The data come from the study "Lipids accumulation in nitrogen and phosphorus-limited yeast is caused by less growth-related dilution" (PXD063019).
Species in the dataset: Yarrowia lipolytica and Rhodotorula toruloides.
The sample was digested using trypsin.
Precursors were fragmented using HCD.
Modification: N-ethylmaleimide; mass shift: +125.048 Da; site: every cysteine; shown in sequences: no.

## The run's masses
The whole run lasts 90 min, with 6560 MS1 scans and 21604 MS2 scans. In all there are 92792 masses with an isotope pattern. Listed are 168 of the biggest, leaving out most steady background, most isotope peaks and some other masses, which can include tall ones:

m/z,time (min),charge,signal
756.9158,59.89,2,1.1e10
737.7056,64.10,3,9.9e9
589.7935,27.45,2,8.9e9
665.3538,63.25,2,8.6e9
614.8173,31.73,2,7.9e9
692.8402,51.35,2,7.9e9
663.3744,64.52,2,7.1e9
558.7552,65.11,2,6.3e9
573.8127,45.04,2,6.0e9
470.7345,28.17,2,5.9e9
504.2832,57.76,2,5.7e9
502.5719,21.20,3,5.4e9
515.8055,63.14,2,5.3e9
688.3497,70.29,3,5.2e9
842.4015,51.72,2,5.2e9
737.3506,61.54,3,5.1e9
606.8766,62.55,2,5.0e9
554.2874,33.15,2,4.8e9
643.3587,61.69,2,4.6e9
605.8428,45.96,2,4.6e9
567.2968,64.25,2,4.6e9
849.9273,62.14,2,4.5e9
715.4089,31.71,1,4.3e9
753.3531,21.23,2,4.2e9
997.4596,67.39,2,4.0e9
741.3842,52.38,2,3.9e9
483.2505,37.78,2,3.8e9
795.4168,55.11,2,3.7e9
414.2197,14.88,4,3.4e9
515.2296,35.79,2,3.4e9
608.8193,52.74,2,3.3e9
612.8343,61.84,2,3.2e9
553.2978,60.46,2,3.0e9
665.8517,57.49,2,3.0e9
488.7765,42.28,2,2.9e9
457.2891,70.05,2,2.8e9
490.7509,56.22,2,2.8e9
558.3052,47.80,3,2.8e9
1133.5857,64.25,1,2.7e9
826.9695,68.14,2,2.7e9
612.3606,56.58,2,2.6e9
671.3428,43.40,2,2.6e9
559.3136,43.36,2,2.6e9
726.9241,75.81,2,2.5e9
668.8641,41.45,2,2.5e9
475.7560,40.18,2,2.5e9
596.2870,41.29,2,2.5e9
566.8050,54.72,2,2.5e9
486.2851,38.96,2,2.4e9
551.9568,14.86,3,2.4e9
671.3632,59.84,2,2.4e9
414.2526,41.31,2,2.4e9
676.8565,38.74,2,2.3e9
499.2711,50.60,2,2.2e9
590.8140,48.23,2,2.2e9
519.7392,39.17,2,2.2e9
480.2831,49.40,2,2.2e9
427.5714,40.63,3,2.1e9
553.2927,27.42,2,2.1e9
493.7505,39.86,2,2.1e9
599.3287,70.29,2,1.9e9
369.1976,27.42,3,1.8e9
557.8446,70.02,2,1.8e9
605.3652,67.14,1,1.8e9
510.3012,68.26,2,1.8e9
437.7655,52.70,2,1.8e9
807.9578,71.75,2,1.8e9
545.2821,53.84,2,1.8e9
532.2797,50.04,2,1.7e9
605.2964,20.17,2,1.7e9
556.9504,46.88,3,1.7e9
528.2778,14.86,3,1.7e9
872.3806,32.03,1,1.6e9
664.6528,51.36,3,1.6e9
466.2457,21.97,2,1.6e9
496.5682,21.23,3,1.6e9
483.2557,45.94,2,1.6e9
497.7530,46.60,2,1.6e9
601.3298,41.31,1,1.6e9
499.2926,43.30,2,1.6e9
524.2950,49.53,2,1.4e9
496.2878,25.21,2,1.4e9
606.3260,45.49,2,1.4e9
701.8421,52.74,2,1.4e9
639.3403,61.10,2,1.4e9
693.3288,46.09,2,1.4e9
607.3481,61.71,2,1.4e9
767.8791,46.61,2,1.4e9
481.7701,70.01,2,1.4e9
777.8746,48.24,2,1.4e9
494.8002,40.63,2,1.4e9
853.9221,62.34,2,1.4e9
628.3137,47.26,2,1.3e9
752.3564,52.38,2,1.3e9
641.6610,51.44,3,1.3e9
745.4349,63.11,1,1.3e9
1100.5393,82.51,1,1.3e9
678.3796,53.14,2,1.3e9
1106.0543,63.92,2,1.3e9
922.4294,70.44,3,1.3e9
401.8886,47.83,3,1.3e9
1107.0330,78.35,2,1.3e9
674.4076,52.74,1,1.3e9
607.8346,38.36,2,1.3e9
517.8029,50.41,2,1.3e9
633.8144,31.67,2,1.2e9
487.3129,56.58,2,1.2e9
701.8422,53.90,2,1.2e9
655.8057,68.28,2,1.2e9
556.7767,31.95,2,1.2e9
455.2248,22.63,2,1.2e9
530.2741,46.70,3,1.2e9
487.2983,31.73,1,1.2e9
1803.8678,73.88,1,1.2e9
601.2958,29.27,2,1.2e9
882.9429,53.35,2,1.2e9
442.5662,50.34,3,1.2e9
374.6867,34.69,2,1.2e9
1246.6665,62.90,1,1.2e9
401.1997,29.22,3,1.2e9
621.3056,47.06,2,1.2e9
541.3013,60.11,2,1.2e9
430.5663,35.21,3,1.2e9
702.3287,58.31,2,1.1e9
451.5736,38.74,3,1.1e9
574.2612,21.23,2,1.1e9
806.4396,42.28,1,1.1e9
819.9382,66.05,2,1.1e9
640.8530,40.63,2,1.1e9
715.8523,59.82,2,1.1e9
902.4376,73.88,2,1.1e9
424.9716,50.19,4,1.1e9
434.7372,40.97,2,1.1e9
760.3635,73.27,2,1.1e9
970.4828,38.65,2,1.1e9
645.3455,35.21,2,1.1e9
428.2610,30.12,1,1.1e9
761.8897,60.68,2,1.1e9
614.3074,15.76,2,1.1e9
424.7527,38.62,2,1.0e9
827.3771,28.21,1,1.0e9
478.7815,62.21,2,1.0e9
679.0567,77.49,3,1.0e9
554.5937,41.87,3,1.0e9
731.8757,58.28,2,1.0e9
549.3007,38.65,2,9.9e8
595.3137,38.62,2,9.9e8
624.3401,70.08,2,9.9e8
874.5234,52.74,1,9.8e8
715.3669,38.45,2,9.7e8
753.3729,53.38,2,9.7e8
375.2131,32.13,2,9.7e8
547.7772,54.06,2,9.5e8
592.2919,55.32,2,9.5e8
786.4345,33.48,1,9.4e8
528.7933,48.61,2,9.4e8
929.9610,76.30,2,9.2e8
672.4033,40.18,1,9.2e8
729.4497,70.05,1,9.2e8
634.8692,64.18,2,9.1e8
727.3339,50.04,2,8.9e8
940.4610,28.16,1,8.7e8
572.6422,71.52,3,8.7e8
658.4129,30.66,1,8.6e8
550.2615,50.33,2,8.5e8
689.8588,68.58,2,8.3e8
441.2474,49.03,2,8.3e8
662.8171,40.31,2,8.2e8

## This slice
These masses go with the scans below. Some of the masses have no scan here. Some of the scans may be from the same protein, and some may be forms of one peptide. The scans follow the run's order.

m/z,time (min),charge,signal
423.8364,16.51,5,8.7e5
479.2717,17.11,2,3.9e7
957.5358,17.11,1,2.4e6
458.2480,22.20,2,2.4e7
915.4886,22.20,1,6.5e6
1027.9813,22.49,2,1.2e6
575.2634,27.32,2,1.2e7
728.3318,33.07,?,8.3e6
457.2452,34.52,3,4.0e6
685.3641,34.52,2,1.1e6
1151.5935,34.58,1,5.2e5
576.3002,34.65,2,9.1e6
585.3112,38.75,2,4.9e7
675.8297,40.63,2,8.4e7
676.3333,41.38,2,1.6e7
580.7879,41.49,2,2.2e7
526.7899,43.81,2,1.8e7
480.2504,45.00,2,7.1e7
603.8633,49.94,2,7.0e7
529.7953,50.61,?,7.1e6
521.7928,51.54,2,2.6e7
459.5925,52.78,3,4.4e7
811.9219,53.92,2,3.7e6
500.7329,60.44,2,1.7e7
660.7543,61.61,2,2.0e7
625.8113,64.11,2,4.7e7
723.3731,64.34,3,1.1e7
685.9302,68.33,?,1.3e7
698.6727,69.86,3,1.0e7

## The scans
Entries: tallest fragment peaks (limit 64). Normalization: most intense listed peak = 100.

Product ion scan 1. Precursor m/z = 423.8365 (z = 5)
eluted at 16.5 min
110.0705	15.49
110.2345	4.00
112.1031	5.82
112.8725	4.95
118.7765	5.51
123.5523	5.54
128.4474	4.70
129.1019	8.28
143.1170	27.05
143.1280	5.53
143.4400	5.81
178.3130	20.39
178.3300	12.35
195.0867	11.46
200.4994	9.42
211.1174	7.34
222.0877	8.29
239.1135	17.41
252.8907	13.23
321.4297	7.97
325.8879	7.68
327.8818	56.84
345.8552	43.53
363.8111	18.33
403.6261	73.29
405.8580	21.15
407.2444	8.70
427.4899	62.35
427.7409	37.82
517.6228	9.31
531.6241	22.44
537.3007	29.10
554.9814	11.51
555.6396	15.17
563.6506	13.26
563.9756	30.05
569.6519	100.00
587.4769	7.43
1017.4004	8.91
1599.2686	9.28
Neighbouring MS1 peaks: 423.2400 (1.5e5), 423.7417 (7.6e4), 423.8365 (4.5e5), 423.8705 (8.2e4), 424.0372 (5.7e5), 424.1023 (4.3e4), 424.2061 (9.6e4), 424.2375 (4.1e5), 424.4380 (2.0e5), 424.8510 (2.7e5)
What each peak is: none
Peptide call: none found

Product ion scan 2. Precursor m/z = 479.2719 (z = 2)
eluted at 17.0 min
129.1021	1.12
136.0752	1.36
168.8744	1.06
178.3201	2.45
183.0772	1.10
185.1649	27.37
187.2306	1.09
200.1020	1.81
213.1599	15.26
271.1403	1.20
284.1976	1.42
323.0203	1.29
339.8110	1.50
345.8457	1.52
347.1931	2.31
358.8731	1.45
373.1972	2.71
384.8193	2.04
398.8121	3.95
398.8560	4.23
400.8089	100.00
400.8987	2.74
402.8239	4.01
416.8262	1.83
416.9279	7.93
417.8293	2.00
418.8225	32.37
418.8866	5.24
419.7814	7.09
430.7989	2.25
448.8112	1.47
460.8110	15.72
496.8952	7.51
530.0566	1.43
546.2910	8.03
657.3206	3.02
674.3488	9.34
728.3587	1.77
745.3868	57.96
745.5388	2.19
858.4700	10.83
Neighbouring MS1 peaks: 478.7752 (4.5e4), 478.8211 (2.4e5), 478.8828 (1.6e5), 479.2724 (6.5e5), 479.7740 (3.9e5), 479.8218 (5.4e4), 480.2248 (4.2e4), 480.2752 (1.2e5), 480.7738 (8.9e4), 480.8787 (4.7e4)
What each peak is:
347.1931	y3
546.2910	y5
674.3488	y6
745.3868	y7
373.1972	y7++
858.4700	y8
213.1599	b2
284.1976	b3
129.1021	y1-H2O
657.3206	y6-NH3
728.3587	y7-NH3
185.1649	a2
271.1403	int AQA
Peptide call: VLAQAQAEK - very strong, 99%

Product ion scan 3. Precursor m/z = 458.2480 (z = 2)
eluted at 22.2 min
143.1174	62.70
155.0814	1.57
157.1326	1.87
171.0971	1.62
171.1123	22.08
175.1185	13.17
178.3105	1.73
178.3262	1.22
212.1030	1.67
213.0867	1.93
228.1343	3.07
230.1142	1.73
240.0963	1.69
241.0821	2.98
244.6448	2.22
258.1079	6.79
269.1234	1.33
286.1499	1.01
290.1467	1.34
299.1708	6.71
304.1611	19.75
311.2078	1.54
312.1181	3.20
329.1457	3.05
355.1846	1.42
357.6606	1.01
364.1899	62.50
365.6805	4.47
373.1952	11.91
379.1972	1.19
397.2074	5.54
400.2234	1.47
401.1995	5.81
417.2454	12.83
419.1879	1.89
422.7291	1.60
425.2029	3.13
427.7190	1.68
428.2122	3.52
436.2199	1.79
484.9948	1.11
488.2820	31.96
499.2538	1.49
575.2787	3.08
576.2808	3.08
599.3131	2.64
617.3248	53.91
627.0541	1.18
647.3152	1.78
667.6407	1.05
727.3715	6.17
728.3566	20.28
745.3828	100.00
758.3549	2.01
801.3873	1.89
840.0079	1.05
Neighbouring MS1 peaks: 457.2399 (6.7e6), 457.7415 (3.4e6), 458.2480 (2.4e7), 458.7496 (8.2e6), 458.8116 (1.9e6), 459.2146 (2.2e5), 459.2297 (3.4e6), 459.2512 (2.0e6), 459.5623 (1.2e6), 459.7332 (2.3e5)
What each peak is:
175.1185	y1
304.1611	y2
417.2454	y3
488.2820	y4
244.6448	y4++
617.3248	y5
745.3828	y6
373.1952	y6++
422.7291	y7++
171.1123	b2
299.1708	b3
428.2122	b4
499.2538	b5
286.1499	y2-H2O
599.3131	y5-H2O
727.3715	y6-H2O
728.3566	y6-NH3
364.1899	y6-H2O++
143.1174	a2
228.1343	int VQ
230.1142	int QE-CO
240.0963	int QE-H2O
258.1079	int QE
329.1457	int QEA
Peptide call: AVQEAIER - very strong, 98%

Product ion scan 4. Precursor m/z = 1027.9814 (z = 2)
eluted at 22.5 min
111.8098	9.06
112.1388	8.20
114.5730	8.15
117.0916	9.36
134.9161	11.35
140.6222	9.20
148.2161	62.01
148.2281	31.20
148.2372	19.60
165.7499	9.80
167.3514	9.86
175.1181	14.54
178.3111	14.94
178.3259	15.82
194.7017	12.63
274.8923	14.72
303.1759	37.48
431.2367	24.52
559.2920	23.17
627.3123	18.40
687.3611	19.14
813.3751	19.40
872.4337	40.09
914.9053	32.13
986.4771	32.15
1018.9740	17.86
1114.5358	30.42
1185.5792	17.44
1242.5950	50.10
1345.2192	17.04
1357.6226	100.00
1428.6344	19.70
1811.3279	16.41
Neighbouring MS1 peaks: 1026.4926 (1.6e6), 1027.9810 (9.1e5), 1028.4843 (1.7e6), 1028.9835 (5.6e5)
What each peak is:
175.1181	y1
303.1759	y3
431.2367	y4
559.2920	y5
687.3611	y6
872.4337	y8
986.4771	y9
1114.5358	y10
1185.5792	y11
1242.5950	y12
1357.6226	y13
1428.6344	y14
914.9053	y19++
627.3123	b7
813.3751	b9
1018.9740	parent-H2O++
Peptide call: LLDGGGNAN[Deamidated]GAQNGQQQQGAR - very strong, 99%

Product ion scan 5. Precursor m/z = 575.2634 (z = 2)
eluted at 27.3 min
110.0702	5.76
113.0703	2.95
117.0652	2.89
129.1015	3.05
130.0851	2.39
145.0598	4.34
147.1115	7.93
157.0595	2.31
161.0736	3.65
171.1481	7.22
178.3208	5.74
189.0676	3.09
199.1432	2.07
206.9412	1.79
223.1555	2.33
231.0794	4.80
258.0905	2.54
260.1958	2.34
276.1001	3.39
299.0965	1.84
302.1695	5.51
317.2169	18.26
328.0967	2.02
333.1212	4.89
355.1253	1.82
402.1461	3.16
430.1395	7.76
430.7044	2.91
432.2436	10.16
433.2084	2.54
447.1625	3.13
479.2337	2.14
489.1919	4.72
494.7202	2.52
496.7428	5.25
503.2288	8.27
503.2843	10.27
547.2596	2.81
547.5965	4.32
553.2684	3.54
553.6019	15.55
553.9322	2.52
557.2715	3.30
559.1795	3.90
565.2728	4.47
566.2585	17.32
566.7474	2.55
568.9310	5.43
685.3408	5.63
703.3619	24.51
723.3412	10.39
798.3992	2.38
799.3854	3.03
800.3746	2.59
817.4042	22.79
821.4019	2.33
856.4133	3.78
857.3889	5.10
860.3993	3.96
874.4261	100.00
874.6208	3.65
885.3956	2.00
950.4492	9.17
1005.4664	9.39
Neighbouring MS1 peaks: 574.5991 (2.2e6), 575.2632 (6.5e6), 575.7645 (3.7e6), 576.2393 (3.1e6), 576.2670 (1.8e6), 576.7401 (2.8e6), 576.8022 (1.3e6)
What each peak is:
147.1115	y1
260.1958	y2
317.2169	y3
432.2436	y4
503.2843	y5
703.3619	y7
817.4042	y8
874.4261	y9
1005.4664	y10
503.2288	y10++
145.0598	b2
276.1001	b3
333.1212	b4
447.1625	b5
129.1015	y1-H2O
130.0851	y1-NH3
685.3408	y7-H2O
799.3854	y8-H2O
800.3746	y8-NH3
856.4133	y9-H2O
857.3889	y9-NH3
494.7202	y10-NH3++
258.0905	b3-H2O
430.1395	b5-NH3
559.1795	b6-NH3
117.0652	a2
566.2585	parent-H2O++
566.7474	parent-NH3++
161.0736	int GM-CO
189.0676	int GM
Peptide call: SGMGNEAADGLK - very strong, 99%

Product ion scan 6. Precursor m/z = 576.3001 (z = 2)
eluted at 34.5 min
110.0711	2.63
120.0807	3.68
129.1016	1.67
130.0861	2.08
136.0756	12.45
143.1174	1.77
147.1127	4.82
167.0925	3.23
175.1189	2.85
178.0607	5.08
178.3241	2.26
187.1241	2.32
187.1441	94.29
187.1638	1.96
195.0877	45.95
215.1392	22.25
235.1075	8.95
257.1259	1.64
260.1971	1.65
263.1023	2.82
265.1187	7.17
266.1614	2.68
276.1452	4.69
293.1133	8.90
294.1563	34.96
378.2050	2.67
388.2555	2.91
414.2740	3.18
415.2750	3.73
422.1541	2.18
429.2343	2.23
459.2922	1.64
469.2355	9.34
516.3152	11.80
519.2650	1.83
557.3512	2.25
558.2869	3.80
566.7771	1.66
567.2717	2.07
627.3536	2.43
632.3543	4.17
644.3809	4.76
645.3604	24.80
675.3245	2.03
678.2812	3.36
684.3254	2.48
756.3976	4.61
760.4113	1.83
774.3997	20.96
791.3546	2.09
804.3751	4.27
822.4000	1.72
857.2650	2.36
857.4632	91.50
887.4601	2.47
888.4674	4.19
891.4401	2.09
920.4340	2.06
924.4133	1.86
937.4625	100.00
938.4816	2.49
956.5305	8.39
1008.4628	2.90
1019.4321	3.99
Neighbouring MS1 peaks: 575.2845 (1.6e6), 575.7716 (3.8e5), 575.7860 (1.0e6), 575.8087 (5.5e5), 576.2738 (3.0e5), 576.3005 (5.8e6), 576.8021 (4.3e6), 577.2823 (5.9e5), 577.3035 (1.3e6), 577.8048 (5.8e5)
What each peak is:
147.1127	y1
260.1971	y2
388.2555	y3
459.2922	y4
516.3152	y5
645.3604	y6
774.3997	y7
937.4625	y8
469.2355	y8++
215.1392	b2
378.2050	b3
129.1016	y1-H2O
130.0861	y1-NH3
920.4340	y8-NH3
187.1441	a2
257.1259	int GAQ
265.1187	int YE-CO
293.1133	int YE
422.1541	int YEE
136.0756	imm. Y
Peptide call: TIYEEGAQIK - very strong, 99%

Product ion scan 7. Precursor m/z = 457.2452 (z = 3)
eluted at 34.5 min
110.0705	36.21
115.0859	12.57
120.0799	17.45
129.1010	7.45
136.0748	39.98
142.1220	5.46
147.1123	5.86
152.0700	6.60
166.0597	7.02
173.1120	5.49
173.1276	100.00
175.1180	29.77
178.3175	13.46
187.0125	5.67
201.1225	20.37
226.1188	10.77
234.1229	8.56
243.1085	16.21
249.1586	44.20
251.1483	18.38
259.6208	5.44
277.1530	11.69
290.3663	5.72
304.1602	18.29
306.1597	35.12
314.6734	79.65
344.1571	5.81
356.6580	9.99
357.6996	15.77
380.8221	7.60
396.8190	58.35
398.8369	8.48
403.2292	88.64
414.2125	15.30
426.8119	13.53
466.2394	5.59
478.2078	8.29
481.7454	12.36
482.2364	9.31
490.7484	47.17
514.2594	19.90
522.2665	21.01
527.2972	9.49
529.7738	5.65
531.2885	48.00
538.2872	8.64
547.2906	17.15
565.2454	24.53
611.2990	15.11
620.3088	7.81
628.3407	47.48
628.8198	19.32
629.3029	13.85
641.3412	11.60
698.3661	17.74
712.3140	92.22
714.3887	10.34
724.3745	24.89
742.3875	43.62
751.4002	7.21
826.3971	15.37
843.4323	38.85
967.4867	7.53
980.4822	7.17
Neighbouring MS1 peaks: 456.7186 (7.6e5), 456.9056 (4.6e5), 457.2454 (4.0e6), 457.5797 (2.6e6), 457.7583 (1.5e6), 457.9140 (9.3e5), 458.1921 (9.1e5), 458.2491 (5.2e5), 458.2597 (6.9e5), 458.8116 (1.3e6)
What each peak is:
175.1180	y1
304.1602	y2
403.2292	y3
531.2885	y4
628.3407	y5
314.6734	y5++
843.4323	y8
980.4822	y9
490.7484	y9++
547.2906	y10++
628.8198	y11++
277.1530	b2
527.2972	b4
641.3412	b6
742.3875	b7
967.4867	b9
514.2594	y4-NH3
306.1597	y5-NH3++
826.3971	y8-NH3
481.7454	y9-H2O++
482.2364	y9-NH3++
538.2872	y10-H2O++
620.3088	y11-NH3++
724.3745	b7-H2O
249.1586	a2
714.3887	a7
226.1188	int PQ
251.1483	int IH
414.2125	int YIH
110.0705	imm. H
136.0748	imm. Y
Peptide call: LYIHGGTPQVER - very strong, 99%

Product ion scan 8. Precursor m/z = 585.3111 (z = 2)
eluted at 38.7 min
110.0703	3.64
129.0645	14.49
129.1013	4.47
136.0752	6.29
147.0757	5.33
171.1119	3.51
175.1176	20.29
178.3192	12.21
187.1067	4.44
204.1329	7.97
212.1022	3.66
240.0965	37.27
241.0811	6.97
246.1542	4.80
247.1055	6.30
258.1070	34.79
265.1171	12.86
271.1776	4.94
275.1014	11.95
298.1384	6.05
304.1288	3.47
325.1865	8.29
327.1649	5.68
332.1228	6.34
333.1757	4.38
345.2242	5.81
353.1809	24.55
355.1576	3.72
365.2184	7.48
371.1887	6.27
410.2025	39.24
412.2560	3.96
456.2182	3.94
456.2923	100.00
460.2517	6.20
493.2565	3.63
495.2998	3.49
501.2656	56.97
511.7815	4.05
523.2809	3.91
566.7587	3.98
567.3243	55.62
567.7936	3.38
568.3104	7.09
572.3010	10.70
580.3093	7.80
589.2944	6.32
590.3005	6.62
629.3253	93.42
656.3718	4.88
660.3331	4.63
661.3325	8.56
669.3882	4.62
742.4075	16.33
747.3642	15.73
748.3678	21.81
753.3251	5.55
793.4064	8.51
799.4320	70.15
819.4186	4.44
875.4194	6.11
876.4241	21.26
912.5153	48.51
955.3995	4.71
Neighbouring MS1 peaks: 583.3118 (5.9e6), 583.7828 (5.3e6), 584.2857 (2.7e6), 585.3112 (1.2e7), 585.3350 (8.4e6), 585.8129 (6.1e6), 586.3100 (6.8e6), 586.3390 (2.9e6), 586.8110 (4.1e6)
What each peak is:
204.1329	y2
333.1757	y3
501.2656	y5
572.3010	y6
629.3253	y7
742.4075	y8
799.4320	y9
912.5153	y10
258.1070	b2
371.1887	b3
129.1013	y1-H2O
187.1067	y2-NH3
511.7815	y11-H2O++
240.0965	b2-H2O
241.0811	b2-NH3
353.1809	b3-H2O
410.2025	b4-H2O
523.2809	b5-H2O
580.3093	b6-H2O
129.0645	int GA
171.1119	int LG
298.1384	int PAE
355.1576	int PAEG
412.2560	int QLGL
Peptide call: EQLGLGAPAEGK - very strong, 99%

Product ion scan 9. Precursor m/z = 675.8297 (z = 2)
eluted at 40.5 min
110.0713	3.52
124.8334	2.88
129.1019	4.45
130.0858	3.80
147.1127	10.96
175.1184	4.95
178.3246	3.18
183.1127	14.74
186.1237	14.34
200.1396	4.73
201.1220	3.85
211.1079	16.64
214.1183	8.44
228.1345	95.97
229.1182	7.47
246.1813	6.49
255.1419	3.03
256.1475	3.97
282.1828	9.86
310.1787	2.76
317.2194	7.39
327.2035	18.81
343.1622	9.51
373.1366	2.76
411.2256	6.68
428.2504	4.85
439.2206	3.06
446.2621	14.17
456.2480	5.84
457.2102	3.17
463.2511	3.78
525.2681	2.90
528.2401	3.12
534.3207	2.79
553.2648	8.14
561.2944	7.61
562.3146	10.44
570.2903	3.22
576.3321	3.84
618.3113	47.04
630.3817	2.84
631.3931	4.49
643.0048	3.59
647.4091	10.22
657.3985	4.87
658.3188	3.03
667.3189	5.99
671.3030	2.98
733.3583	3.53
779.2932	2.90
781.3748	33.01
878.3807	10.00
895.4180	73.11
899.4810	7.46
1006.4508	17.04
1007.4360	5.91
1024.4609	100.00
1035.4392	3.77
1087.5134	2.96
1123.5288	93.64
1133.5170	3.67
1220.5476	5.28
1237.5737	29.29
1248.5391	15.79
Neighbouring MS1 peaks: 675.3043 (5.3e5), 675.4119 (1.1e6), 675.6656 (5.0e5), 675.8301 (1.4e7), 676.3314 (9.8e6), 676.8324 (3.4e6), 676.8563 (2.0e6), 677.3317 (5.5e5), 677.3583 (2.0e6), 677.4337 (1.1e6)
What each peak is:
147.1127	y1
246.1813	y2
317.2194	y3
446.2621	y4
561.2944	y5
618.3113	y6
781.3748	y7
895.4180	y8
1024.4609	y9
1123.5288	y10
1237.5737	y11
228.1345	b2
327.2035	b3
456.2480	b4
570.2903	b5
733.3583	b6
129.1019	y1-H2O
130.0858	y1-NH3
428.2504	y4-H2O
1006.4508	y9-H2O
1007.4360	y9-NH3
1220.5476	y11-NH3
211.1079	b2-NH3
310.1787	b3-NH3
439.2206	b4-NH3
553.2648	b5-NH3
200.1396	a2
667.3189	parent-NH3++
186.1237	int NV-CO
201.1220	int VE-CO
214.1183	int NV
229.1182	int VE
343.1622	int NVE
373.1366	int GDEA
Peptide call: INVENYGDEAVK - very strong, 99%

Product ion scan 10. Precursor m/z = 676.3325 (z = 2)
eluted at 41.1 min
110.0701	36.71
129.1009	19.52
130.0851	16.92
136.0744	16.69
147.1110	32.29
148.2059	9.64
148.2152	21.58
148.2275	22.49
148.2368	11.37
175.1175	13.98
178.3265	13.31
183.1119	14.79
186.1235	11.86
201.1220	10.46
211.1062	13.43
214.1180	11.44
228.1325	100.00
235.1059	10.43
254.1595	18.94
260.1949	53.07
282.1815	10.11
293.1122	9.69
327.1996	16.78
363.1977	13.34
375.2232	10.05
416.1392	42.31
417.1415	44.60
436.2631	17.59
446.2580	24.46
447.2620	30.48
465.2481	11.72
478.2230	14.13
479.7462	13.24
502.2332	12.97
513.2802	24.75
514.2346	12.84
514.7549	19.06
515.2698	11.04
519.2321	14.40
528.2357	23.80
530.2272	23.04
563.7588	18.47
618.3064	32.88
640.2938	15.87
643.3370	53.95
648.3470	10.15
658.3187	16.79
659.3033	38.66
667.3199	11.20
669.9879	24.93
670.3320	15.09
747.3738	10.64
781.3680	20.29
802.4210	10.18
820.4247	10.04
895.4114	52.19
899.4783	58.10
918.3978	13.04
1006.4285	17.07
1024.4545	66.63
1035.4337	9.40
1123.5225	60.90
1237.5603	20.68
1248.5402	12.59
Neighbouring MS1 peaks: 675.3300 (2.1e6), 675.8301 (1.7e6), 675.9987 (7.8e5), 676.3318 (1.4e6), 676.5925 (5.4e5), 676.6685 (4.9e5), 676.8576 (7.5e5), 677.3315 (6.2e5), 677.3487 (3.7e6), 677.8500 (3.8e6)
What each peak is:
147.1110	y1
446.2580	y4
618.3064	y6
781.3680	y7
895.4114	y8
1024.4545	y9
1123.5225	y10
1237.5603	y11
228.1325	b2
327.1996	b3
129.1009	y1-H2O
130.0851	y1-NH3
211.1062	b2-NH3
667.3199	parent-NH3++
136.0744	imm. Y
Peptide call: INVENYGDEAVK isolated at M+1 - very strong, 99%

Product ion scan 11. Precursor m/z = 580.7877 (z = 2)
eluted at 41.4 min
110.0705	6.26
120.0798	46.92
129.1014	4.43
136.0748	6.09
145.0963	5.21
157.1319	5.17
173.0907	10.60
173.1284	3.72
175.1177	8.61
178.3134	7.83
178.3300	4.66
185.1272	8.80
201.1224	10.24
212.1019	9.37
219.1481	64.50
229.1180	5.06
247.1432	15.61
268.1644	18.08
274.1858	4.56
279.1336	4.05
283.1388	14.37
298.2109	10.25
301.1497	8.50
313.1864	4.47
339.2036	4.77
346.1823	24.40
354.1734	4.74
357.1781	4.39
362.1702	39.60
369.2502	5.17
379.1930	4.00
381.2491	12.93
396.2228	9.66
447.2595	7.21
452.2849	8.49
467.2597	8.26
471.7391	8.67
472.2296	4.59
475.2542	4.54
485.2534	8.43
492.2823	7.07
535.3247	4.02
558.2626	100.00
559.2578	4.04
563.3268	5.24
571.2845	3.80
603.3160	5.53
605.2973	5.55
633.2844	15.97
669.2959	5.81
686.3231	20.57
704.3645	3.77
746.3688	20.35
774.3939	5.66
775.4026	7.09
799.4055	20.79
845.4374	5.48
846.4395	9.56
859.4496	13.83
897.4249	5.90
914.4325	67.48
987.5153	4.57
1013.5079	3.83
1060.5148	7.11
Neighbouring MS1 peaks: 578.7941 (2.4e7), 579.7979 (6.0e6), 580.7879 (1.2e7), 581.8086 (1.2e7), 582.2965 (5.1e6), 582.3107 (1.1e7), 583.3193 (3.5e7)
What each peak is:
175.1177	y1
346.1823	y3
558.2626	y5
686.3231	y6
799.4055	y7
914.4325	y8
1013.5079	y9
247.1432	b2
362.1702	b3
475.2542	b4
603.3160	b5
669.2959	y6-NH3
219.1481	a2
447.2595	a4
201.1224	int DL-CO
229.1180	int DL
339.2036	int LQP
357.1781	int DLQ
120.0798	imm. F
Peptide call: FVDLQPDGNR - very strong, 99%
Probably co-isolated: TAQLIDDEVR/2 at m/z 580.30, with b2 173.0907, y2 274.1858, b3 301.1497, y5 633.2844, y6 746.3688, y7 859.4496, y8 987.5153

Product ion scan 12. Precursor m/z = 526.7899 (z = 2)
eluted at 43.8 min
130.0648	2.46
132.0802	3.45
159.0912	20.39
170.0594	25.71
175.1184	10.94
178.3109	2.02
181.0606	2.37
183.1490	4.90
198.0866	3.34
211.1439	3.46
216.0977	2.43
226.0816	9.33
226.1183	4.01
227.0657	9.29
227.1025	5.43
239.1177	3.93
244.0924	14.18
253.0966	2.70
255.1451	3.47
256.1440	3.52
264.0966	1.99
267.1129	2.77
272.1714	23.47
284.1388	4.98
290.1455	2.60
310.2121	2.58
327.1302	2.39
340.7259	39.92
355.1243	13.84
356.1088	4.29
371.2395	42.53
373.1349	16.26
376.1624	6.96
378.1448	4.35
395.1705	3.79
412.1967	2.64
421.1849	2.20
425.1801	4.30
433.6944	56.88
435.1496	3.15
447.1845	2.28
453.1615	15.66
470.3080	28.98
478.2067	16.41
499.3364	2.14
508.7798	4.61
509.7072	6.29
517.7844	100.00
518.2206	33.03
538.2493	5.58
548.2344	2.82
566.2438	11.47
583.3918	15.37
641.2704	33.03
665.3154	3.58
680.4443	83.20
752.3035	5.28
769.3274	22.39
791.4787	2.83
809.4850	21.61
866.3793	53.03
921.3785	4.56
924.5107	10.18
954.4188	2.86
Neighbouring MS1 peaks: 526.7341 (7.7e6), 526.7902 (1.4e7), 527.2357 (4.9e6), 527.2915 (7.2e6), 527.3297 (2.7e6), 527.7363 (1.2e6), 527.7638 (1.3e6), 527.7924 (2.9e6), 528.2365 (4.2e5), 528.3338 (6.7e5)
What each peak is:
175.1184	y1
272.1714	y2
371.2395	y3
470.3080	y4
583.3918	y5
680.4443	y6
340.7259	y6++
809.4850	y7
924.5107	y8
244.0924	b2
373.1349	b3
255.1451	y2-NH3
791.4787	y7-H2O
226.0816	b2-H2O
227.0657	b2-NH3
355.1243	b3-H2O
356.1088	b3-NH3
453.1615	b4-NH3
566.2438	b5-NH3
665.3154	b6-NH3
216.0977	a2
517.7844	parent-H2O++
183.1490	int PL-CO
211.1439	int PL
227.1025	int EP
310.2121	int PLV
Peptide call: QDEPLVVPR - very strong, 99%

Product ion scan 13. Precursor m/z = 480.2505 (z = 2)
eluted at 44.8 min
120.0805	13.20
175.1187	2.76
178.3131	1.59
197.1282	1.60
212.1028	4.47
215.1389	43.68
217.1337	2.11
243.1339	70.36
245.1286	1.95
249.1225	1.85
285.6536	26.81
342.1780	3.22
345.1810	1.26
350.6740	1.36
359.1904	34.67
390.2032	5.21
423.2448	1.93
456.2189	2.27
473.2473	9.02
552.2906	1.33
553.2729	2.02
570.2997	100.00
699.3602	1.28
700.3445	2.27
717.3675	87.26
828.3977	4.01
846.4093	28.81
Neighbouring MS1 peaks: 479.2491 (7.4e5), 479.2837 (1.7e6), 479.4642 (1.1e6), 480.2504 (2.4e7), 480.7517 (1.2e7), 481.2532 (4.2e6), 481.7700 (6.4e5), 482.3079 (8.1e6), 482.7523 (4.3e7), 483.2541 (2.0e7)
What each peak is:
175.1187	y1
473.2473	y4
570.2997	y5
285.6536	y5++
717.3675	y6
359.1904	y6++
846.4093	y7
243.1339	b2
390.2032	b3
342.1780	y3-NH3
456.2189	y4-NH3
552.2906	y5-H2O
553.2729	y5-NH3
699.3602	y6-H2O
700.3445	y6-NH3
350.6740	y6-NH3++
828.3977	y7-H2O
215.1389	a2
212.1028	int PN
217.1337	int FP-CO
245.1286	int FP
120.0805	imm. F
Peptide call: IEFPNPSR - strong, 95%

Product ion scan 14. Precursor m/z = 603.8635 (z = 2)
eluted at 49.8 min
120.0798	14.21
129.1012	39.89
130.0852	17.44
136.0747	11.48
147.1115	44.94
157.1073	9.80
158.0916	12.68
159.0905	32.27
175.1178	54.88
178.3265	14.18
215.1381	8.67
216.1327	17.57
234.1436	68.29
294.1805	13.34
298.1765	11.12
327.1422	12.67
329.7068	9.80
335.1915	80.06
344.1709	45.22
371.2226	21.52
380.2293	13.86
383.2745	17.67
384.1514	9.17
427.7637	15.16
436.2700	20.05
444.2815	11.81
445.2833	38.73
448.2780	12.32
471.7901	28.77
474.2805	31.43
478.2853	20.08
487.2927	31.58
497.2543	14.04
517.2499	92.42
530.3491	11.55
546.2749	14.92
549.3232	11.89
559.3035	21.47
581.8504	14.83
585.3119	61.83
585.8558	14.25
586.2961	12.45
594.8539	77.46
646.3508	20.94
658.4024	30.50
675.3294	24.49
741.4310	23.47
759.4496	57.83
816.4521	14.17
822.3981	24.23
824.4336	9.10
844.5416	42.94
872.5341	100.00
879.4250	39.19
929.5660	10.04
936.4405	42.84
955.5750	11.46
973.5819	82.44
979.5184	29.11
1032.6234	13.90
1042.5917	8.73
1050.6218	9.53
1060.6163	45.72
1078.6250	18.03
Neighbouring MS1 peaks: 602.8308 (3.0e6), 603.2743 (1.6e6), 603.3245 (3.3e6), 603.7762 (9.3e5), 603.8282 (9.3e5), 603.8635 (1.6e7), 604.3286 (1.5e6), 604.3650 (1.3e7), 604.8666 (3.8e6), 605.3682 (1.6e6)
What each peak is:
147.1115	y1
234.1436	y2
335.1915	y3
448.2780	y4
549.3232	y5
1050.6218	y9
383.2745	b3
530.3491	b4
658.4024	b5
329.7068	b5++
759.4496	b6
380.2293	b6++
872.5341	b7
973.5819	b8
487.2927	b8++
1060.6163	b9
129.1012	y1-H2O
130.0852	y1-NH3
216.1327	y2-H2O
1032.6234	y9-H2O
741.4310	b6-H2O
371.2226	b6-H2O++
427.7637	b7-H2O++
955.5750	b8-H2O
478.2853	b8-H2O++
1042.5917	b9-H2O
844.5416	a7
594.8539	parent-H2O++
215.1381	int TI
120.0798	imm. F
Peptide call: RLIFQTITSK - very strong, 99%

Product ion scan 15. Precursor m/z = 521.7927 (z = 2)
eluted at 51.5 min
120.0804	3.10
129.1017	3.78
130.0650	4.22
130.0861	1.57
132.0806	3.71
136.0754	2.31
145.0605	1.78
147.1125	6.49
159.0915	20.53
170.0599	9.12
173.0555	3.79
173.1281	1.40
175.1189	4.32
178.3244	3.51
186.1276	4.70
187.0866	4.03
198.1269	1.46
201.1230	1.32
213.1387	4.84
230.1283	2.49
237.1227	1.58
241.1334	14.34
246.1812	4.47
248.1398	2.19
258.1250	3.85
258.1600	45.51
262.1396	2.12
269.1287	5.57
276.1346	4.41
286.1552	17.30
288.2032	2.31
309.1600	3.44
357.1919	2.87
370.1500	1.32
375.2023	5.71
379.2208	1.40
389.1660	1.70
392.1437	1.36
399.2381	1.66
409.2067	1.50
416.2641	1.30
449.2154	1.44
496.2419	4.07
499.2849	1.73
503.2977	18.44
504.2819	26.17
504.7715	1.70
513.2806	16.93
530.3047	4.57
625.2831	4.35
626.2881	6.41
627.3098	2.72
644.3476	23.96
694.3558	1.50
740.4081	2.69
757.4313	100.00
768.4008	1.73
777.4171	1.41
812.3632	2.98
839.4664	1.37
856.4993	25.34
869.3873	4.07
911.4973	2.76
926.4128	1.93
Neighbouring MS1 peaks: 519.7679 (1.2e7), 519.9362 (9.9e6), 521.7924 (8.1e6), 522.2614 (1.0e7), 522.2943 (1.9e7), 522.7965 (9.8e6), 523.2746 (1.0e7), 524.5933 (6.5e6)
What each peak is:
175.1189	y1
288.2032	y2
416.2641	y3
530.3047	y4
644.3476	y5
757.4313	y6
379.2208	y6++
856.4993	y7
286.1552	b2
399.2381	b3
513.2806	b4
740.4081	y6-NH3
839.4664	y7-NH3
258.1600	a2
159.0915	imm. W
Peptide call: WVLNNQLR - very strong, 99%

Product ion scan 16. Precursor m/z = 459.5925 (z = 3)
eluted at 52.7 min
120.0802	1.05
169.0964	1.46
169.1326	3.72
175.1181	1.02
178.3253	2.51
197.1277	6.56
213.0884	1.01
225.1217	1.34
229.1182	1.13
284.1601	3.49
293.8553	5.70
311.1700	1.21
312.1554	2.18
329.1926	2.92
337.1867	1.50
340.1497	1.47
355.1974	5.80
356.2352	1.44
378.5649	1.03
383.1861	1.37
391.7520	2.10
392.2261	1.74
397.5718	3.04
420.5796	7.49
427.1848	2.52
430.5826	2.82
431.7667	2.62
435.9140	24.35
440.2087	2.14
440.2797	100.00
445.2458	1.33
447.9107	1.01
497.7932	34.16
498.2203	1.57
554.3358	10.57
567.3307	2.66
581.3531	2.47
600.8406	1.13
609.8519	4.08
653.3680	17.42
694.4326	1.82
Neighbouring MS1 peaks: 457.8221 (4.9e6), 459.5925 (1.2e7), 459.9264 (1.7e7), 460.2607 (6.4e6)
What each peak is:
175.1181	y1
329.1926	y3
356.2352	y6++
391.7520	y7++
440.2797	y8++
497.7932	y9++
554.3358	y10++
397.5718	y11+++
653.3680	y12++
435.9140	y12+++
498.2203	b5
581.3531	y5-NH3
694.4326	y6-NH3
431.7667	y8-NH3++
169.0964	int PA
169.1326	int T[Dehydrated]L-CO
197.1277	int T[Dehydrated]L
213.0884	int DP
229.1182	int LD
312.1554	int DT[Dehydrated]L
427.1848	int DT[Dehydrated]LD
Peptide call: ADT[Dehydrated]LDPALLRPGR - weak, 50%; else AD[Dehydrated]TLDPALLRPGR - weak, 40%

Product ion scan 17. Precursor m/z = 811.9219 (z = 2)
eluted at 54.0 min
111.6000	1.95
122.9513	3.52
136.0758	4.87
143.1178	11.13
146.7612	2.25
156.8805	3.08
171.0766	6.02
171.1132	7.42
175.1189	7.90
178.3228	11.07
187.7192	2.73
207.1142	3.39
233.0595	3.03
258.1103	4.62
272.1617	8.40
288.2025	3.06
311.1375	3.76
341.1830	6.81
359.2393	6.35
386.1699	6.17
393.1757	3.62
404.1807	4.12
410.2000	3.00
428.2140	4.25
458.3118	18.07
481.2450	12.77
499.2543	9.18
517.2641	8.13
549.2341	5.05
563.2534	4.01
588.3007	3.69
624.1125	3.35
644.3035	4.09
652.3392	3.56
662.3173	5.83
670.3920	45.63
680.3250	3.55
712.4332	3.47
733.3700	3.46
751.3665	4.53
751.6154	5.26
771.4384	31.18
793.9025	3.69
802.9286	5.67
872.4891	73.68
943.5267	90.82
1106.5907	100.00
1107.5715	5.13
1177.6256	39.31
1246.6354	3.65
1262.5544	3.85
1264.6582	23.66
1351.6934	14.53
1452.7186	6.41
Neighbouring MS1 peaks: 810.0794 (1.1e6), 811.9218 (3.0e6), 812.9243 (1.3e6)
What each peak is:
175.1189	y1
288.2025	y2
359.2393	y3
458.3118	y4
670.3920	y6
771.4384	y7
872.4891	y8
943.5267	y9
1106.5907	y10
1177.6256	y11
1264.6582	y12
1351.6934	y13
171.1132	b2
272.1617	b3
517.2641	b6
680.3250	b7
751.3665	b8
1246.6354	y12-H2O
341.1830	b4-H2O
428.2140	b5-H2O
499.2543	b6-H2O
662.3173	b7-H2O
143.1178	a2
802.9286	parent-H2O++
393.1757	int SAYA
136.0758	imm. Y
Peptide call: GITSSAYATTPDVAIR - very strong, 99%

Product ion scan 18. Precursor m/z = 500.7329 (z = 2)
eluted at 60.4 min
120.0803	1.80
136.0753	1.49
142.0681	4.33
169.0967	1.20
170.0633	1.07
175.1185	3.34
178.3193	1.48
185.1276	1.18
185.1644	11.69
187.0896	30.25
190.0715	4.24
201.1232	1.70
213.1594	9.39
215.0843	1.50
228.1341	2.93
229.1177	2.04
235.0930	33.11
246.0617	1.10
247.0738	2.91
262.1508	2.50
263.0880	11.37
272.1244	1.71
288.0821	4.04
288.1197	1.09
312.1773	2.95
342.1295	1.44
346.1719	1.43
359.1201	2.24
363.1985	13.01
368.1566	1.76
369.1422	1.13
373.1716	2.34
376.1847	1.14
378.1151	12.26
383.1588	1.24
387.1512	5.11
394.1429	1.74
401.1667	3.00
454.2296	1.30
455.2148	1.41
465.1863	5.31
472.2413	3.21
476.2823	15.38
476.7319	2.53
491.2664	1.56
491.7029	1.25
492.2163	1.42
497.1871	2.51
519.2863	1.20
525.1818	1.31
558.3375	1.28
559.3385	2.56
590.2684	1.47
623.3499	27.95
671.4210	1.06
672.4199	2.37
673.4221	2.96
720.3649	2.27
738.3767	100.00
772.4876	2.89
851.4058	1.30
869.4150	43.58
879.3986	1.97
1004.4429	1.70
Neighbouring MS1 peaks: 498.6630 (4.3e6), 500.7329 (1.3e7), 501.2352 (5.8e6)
What each peak is:
175.1185	y1
262.1508	y2
363.1985	y3
476.2823	y4
623.3499	y5
312.1773	y5++
738.3767	y6
869.4150	y7
263.0880	b2
378.1151	b3
525.1818	b4
346.1719	y3-NH3
720.3649	y6-H2O
851.4058	y7-H2O
235.0930	a2
497.1871	a4
492.2163	parent-NH3++
247.0738	int MD
376.1847	int DFL
394.1429	int MDF
120.0803	imm. F
Peptide call: MMDFLTSR - very strong, 99%

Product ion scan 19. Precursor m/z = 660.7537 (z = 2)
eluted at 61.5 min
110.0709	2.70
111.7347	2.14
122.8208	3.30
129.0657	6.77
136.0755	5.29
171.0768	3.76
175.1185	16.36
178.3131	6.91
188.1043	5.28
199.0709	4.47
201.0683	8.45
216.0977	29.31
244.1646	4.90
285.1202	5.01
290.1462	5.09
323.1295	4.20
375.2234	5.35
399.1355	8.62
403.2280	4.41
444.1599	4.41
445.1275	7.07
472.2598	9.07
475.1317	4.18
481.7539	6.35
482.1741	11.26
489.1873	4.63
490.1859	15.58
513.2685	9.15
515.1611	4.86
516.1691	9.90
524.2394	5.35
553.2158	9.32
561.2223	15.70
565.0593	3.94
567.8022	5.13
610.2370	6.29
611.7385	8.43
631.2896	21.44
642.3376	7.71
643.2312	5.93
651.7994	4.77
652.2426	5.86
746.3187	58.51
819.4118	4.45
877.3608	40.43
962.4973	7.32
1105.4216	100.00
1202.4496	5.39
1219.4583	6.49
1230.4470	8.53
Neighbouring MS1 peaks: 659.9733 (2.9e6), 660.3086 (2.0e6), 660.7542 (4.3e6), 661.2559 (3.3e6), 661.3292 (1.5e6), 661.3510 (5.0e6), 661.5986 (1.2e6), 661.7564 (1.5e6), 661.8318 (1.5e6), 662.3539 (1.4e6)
What each peak is:
175.1185	y1
290.1462	y2
403.2280	y3
631.2896	y4
746.3187	y5
877.3608	y6
1105.4216	y7
553.2158	y7++
1219.4583	y8
610.2370	y8++
216.0977	b2
444.1599	b3
1202.4496	y8-NH3
199.0709	b2-NH3
188.1043	a2
652.2426	parent-NH3++
475.1317	int CMD
Peptide call: TNCMDCLDR - very strong, 99%

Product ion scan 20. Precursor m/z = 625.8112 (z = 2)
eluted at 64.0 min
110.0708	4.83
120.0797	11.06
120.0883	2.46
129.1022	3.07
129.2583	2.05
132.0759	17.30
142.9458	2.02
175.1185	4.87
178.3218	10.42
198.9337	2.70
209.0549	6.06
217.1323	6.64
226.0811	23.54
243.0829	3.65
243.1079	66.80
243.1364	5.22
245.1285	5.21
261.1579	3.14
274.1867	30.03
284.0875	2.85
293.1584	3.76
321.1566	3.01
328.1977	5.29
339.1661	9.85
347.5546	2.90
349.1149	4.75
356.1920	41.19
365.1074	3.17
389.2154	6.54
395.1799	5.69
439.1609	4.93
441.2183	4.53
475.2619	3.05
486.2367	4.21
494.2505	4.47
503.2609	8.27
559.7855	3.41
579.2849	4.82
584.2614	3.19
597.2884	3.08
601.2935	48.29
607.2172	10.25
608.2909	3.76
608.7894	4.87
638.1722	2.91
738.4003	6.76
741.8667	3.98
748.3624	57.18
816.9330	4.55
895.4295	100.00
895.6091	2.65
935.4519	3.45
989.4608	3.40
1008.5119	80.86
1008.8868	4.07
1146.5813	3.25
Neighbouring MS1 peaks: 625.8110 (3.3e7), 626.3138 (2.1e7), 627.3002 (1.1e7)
What each peak is:
175.1185	y1
274.1867	y2
389.2154	y3
601.2935	y5
748.3624	y6
895.4295	y7
1008.5119	y8
243.1079	b2
356.1920	b3
503.2609	b4
584.2614	y5-NH3
559.7855	y9-H2O++
226.0811	b2-NH3
339.1661	b3-NH3
486.2367	b4-NH3
328.1977	a3
475.2619	a4
217.1323	int FP-CO
245.1285	int FP
261.1579	int LF
120.0797	imm. F
Peptide call: NQLFFPDDVR - very strong, 99%

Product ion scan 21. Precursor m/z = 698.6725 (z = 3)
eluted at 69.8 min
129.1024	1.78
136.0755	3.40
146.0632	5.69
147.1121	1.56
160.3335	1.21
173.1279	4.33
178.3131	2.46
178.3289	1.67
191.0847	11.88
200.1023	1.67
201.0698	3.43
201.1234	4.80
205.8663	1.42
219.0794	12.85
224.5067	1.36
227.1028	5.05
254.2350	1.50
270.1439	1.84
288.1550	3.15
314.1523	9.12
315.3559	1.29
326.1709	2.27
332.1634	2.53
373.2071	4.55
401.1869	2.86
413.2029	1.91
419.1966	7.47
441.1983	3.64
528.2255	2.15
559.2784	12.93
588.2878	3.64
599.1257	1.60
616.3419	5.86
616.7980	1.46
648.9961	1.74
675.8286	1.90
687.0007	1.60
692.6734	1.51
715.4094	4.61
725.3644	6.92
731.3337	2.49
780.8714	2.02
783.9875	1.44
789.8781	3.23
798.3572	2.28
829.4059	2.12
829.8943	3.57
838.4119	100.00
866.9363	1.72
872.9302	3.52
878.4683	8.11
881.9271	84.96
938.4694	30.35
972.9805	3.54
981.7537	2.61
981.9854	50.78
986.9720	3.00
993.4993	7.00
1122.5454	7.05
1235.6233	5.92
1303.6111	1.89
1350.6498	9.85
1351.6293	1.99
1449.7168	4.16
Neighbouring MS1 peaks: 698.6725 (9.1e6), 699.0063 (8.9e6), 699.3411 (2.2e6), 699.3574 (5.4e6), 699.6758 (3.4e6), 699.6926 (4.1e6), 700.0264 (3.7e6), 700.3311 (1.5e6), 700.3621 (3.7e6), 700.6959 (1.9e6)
What each peak is:
147.1121	y1
373.2071	y3
616.3419	y5
715.4094	y6
878.4683	y7
993.4993	y8
1122.5454	y9
1235.6233	y10
1350.6498	y11
675.8286	y11++
1449.7168	y12
725.3644	y12++
789.8781	y13++
838.4119	y14++
881.9271	y15++
588.2878	y15+++
938.4694	y16++
981.9854	y17++
219.0794	b2
332.1634	b3
419.1966	b4
129.1024	y1-H2O
829.4059	y14-H2O++
829.8943	y14-NH3++
872.9302	y15-H2O++
972.9805	y17-H2O++
201.0698	b2-H2O
314.1523	b3-H2O
401.1869	b4-H2O
191.0847	a2
692.6734	parent-H2O+++
173.1279	int SI-CO
201.1234	int SI
227.1028	int PE
270.1439	int SIS-H2O
288.1550	int SIS
326.1709	int PEV
413.2029	int SPEV
441.1983	int PEVD
136.0755	imm. Y
Peptide call: MSISPEVDLEDYVSRPEK - very strong, 99%

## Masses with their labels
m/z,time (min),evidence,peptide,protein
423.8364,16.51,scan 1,unassigned,-
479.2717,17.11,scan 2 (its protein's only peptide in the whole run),VLAQAQAEK,"Saccharopine dehydrogenase [NAD(+), L-lysine-forming] (A0A061B1M7) (rests on one peptide)"
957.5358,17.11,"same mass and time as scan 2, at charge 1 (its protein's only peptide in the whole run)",VLAQAQAEK,"Saccharopine dehydrogenase [NAD(+), L-lysine-forming] (A0A061B1M7) (rests on one peptide)"
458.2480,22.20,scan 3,AVQEAIER,Serine/threonine-protein kinase CBK1 (A0A2T0A0Q5)
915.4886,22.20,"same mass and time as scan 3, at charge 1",AVQEAIER,Serine/threonine-protein kinase CBK1 (A0A2T0A0Q5)
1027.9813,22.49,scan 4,LLDGGGNAN[Deamidated]GAQNGQQQQGAR,Serine/threonine-protein kinase CBK1 (A0A2T0A0Q5)
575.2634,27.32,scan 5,SGMGNEAADGLK,Uncharacterized protein (A0A0K3CDT8)
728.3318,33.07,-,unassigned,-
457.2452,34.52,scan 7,LYIHGGTPQVER,DNA 3'-5' helicase (A0A0K3CDU2)
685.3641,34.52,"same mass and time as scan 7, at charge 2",LYIHGGTPQVER,DNA 3'-5' helicase (A0A0K3CDU2)
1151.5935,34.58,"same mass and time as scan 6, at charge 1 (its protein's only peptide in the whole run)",TIYEEGAQIK,Cytoplasmic protein (A0A2T0A5G9) (rests on one peptide)
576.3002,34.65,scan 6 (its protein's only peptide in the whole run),TIYEEGAQIK,Cytoplasmic protein (A0A2T0A5G9) (rests on one peptide)
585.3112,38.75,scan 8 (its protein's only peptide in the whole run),EQLGLGAPAEGK,BY PROTMAP: gi|472584833|gb|EMS22408.1| nucleus export protein Brr6 [Rhodosporidium toruloides NP11] gi|647401032|emb|CDR46963.1| RHTO0S13e04126g1_1 [Rhodosporidium toruloides] (A0A0K3CRB8) (rests on one peptide)
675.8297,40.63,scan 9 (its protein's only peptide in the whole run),INVENYGDEAVK,BY PROTMAP: gi|472584252|gb|EMS21858.1| RNase P subunit p30 family protein [Rhodosporidium toruloides NP11] gi|647394423|emb|CDR35652.1| RHTO0S01e04104g1_1 [Rhodosporidium toruloides] (A0A0K3CLA7) (rests on one peptide)
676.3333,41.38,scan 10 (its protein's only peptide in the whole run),INVENYGDEAVK isolated at M+1,BY PROTMAP: gi|472584252|gb|EMS21858.1| RNase P subunit p30 family protein [Rhodosporidium toruloides NP11] gi|647394423|emb|CDR35652.1| RHTO0S01e04104g1_1 [Rhodosporidium toruloides] (A0A0K3CLA7) (rests on one peptide)
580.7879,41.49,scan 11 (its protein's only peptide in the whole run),FVDLQPDGNR,BY PROTMAP: gi|472583398|gb|EMS21041.1| biotin-[acetyl-CoA-carboxylase] ligase [Rhodosporidium toruloides NP11] gi|647401696|emb|CDR48051.1| RHTO0S16e00188g1_1 [Rhodosporidium toruloides] (A0A0K3CJR9) (rests on one peptide)
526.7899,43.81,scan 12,QDEPLVVPR,DNA 3'-5' helicase (A0A0K3CDU2)
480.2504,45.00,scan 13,IEFPNPSR,26S proteasome regulatory subunit 6B homolog (A0A511KIK3)
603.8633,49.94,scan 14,RLIFQTITSK,26S proteasome regulatory subunit 6B homolog (A0A511KIK3)
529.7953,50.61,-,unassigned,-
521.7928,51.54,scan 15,WVLNNQLR,BY PROTMAP: gi|472580420|gb|EMS18224.1| inositol/phosphatidylinositol phosphatase [Rhodosporidium toruloides NP11] gi|647403672|emb|CDR49756.1| RHTO0S32e00188g1_1 [Rhodosporidium toruloides] (A0A0K3CND0)
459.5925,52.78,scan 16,ADT[Dehydrated]LDPALLRPGR (site uncertain),26S proteasome regulatory subunit 6B homolog (A0A511KIK3)
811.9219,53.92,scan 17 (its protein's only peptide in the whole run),GITSSAYATTPDVAIR,Ras guanine nucleotide exchange factor domain-containing protein (A0A2T0A3M4) (rests on one peptide)
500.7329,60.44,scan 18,MMDFLTSR,DNA 3'-5' helicase (A0A0K3CDU2)
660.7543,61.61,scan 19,TNCMDCLDR,BY PROTMAP: gi|472580420|gb|EMS18224.1| inositol/phosphatidylinositol phosphatase [Rhodosporidium toruloides NP11] gi|647403672|emb|CDR49756.1| RHTO0S32e00188g1_1 [Rhodosporidium toruloides] (A0A0K3CND0)
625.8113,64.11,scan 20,NQLFFPDDVR,Serine/threonine-protein kinase CBK1 (A0A2T0A0Q5)
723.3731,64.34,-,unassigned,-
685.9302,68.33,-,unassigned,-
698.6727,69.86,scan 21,MSISPEVDLEDYVSRPEK,26S proteasome regulatory subunit 6B homolog (A0A511KIK3)

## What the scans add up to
- Scans 3, 4 and 20: 3 peptides of Serine/threonine-protein kinase CBK1 (AAT19DRAFT_9701, A0A2T0A0Q5). These scans cover residues 119-126, 335-355 and 444-453 of its 559 residues.
- Scans 7, 12 and 18: 3 peptides of DNA 3'-5' helicase (FGENESH: predicted gene_2.356, A0A0K3CDU2). These scans cover residues 601-608, 753-764 and 1145-1153 of its 1800 residues.
- Scans 13, 14, 16 and 21: 4 peptides of 26S proteasome regulatory subunit 6B homolog (Rt10032_c09g3752, A0A511KIK3). These scans cover residues 309-321, 326-333 and 337-364 of its 413 residues.
- Scans 15 and 19: 2 peptides of BY PROTMAP: gi|472580420|gb|EMS18224.1| inositol/phosphatidylinositol phosphatase [Rhodosporidium toruloides NP11] gi|647403672|emb|CDR49756.1| RHTO0S32e00188g1_1 [Rhodosporidium toruloides] (FGENESH: predicted gene_16.26, A0A0K3CND0). These scans cover residues 405-413 and 424-431 of its 658 residues.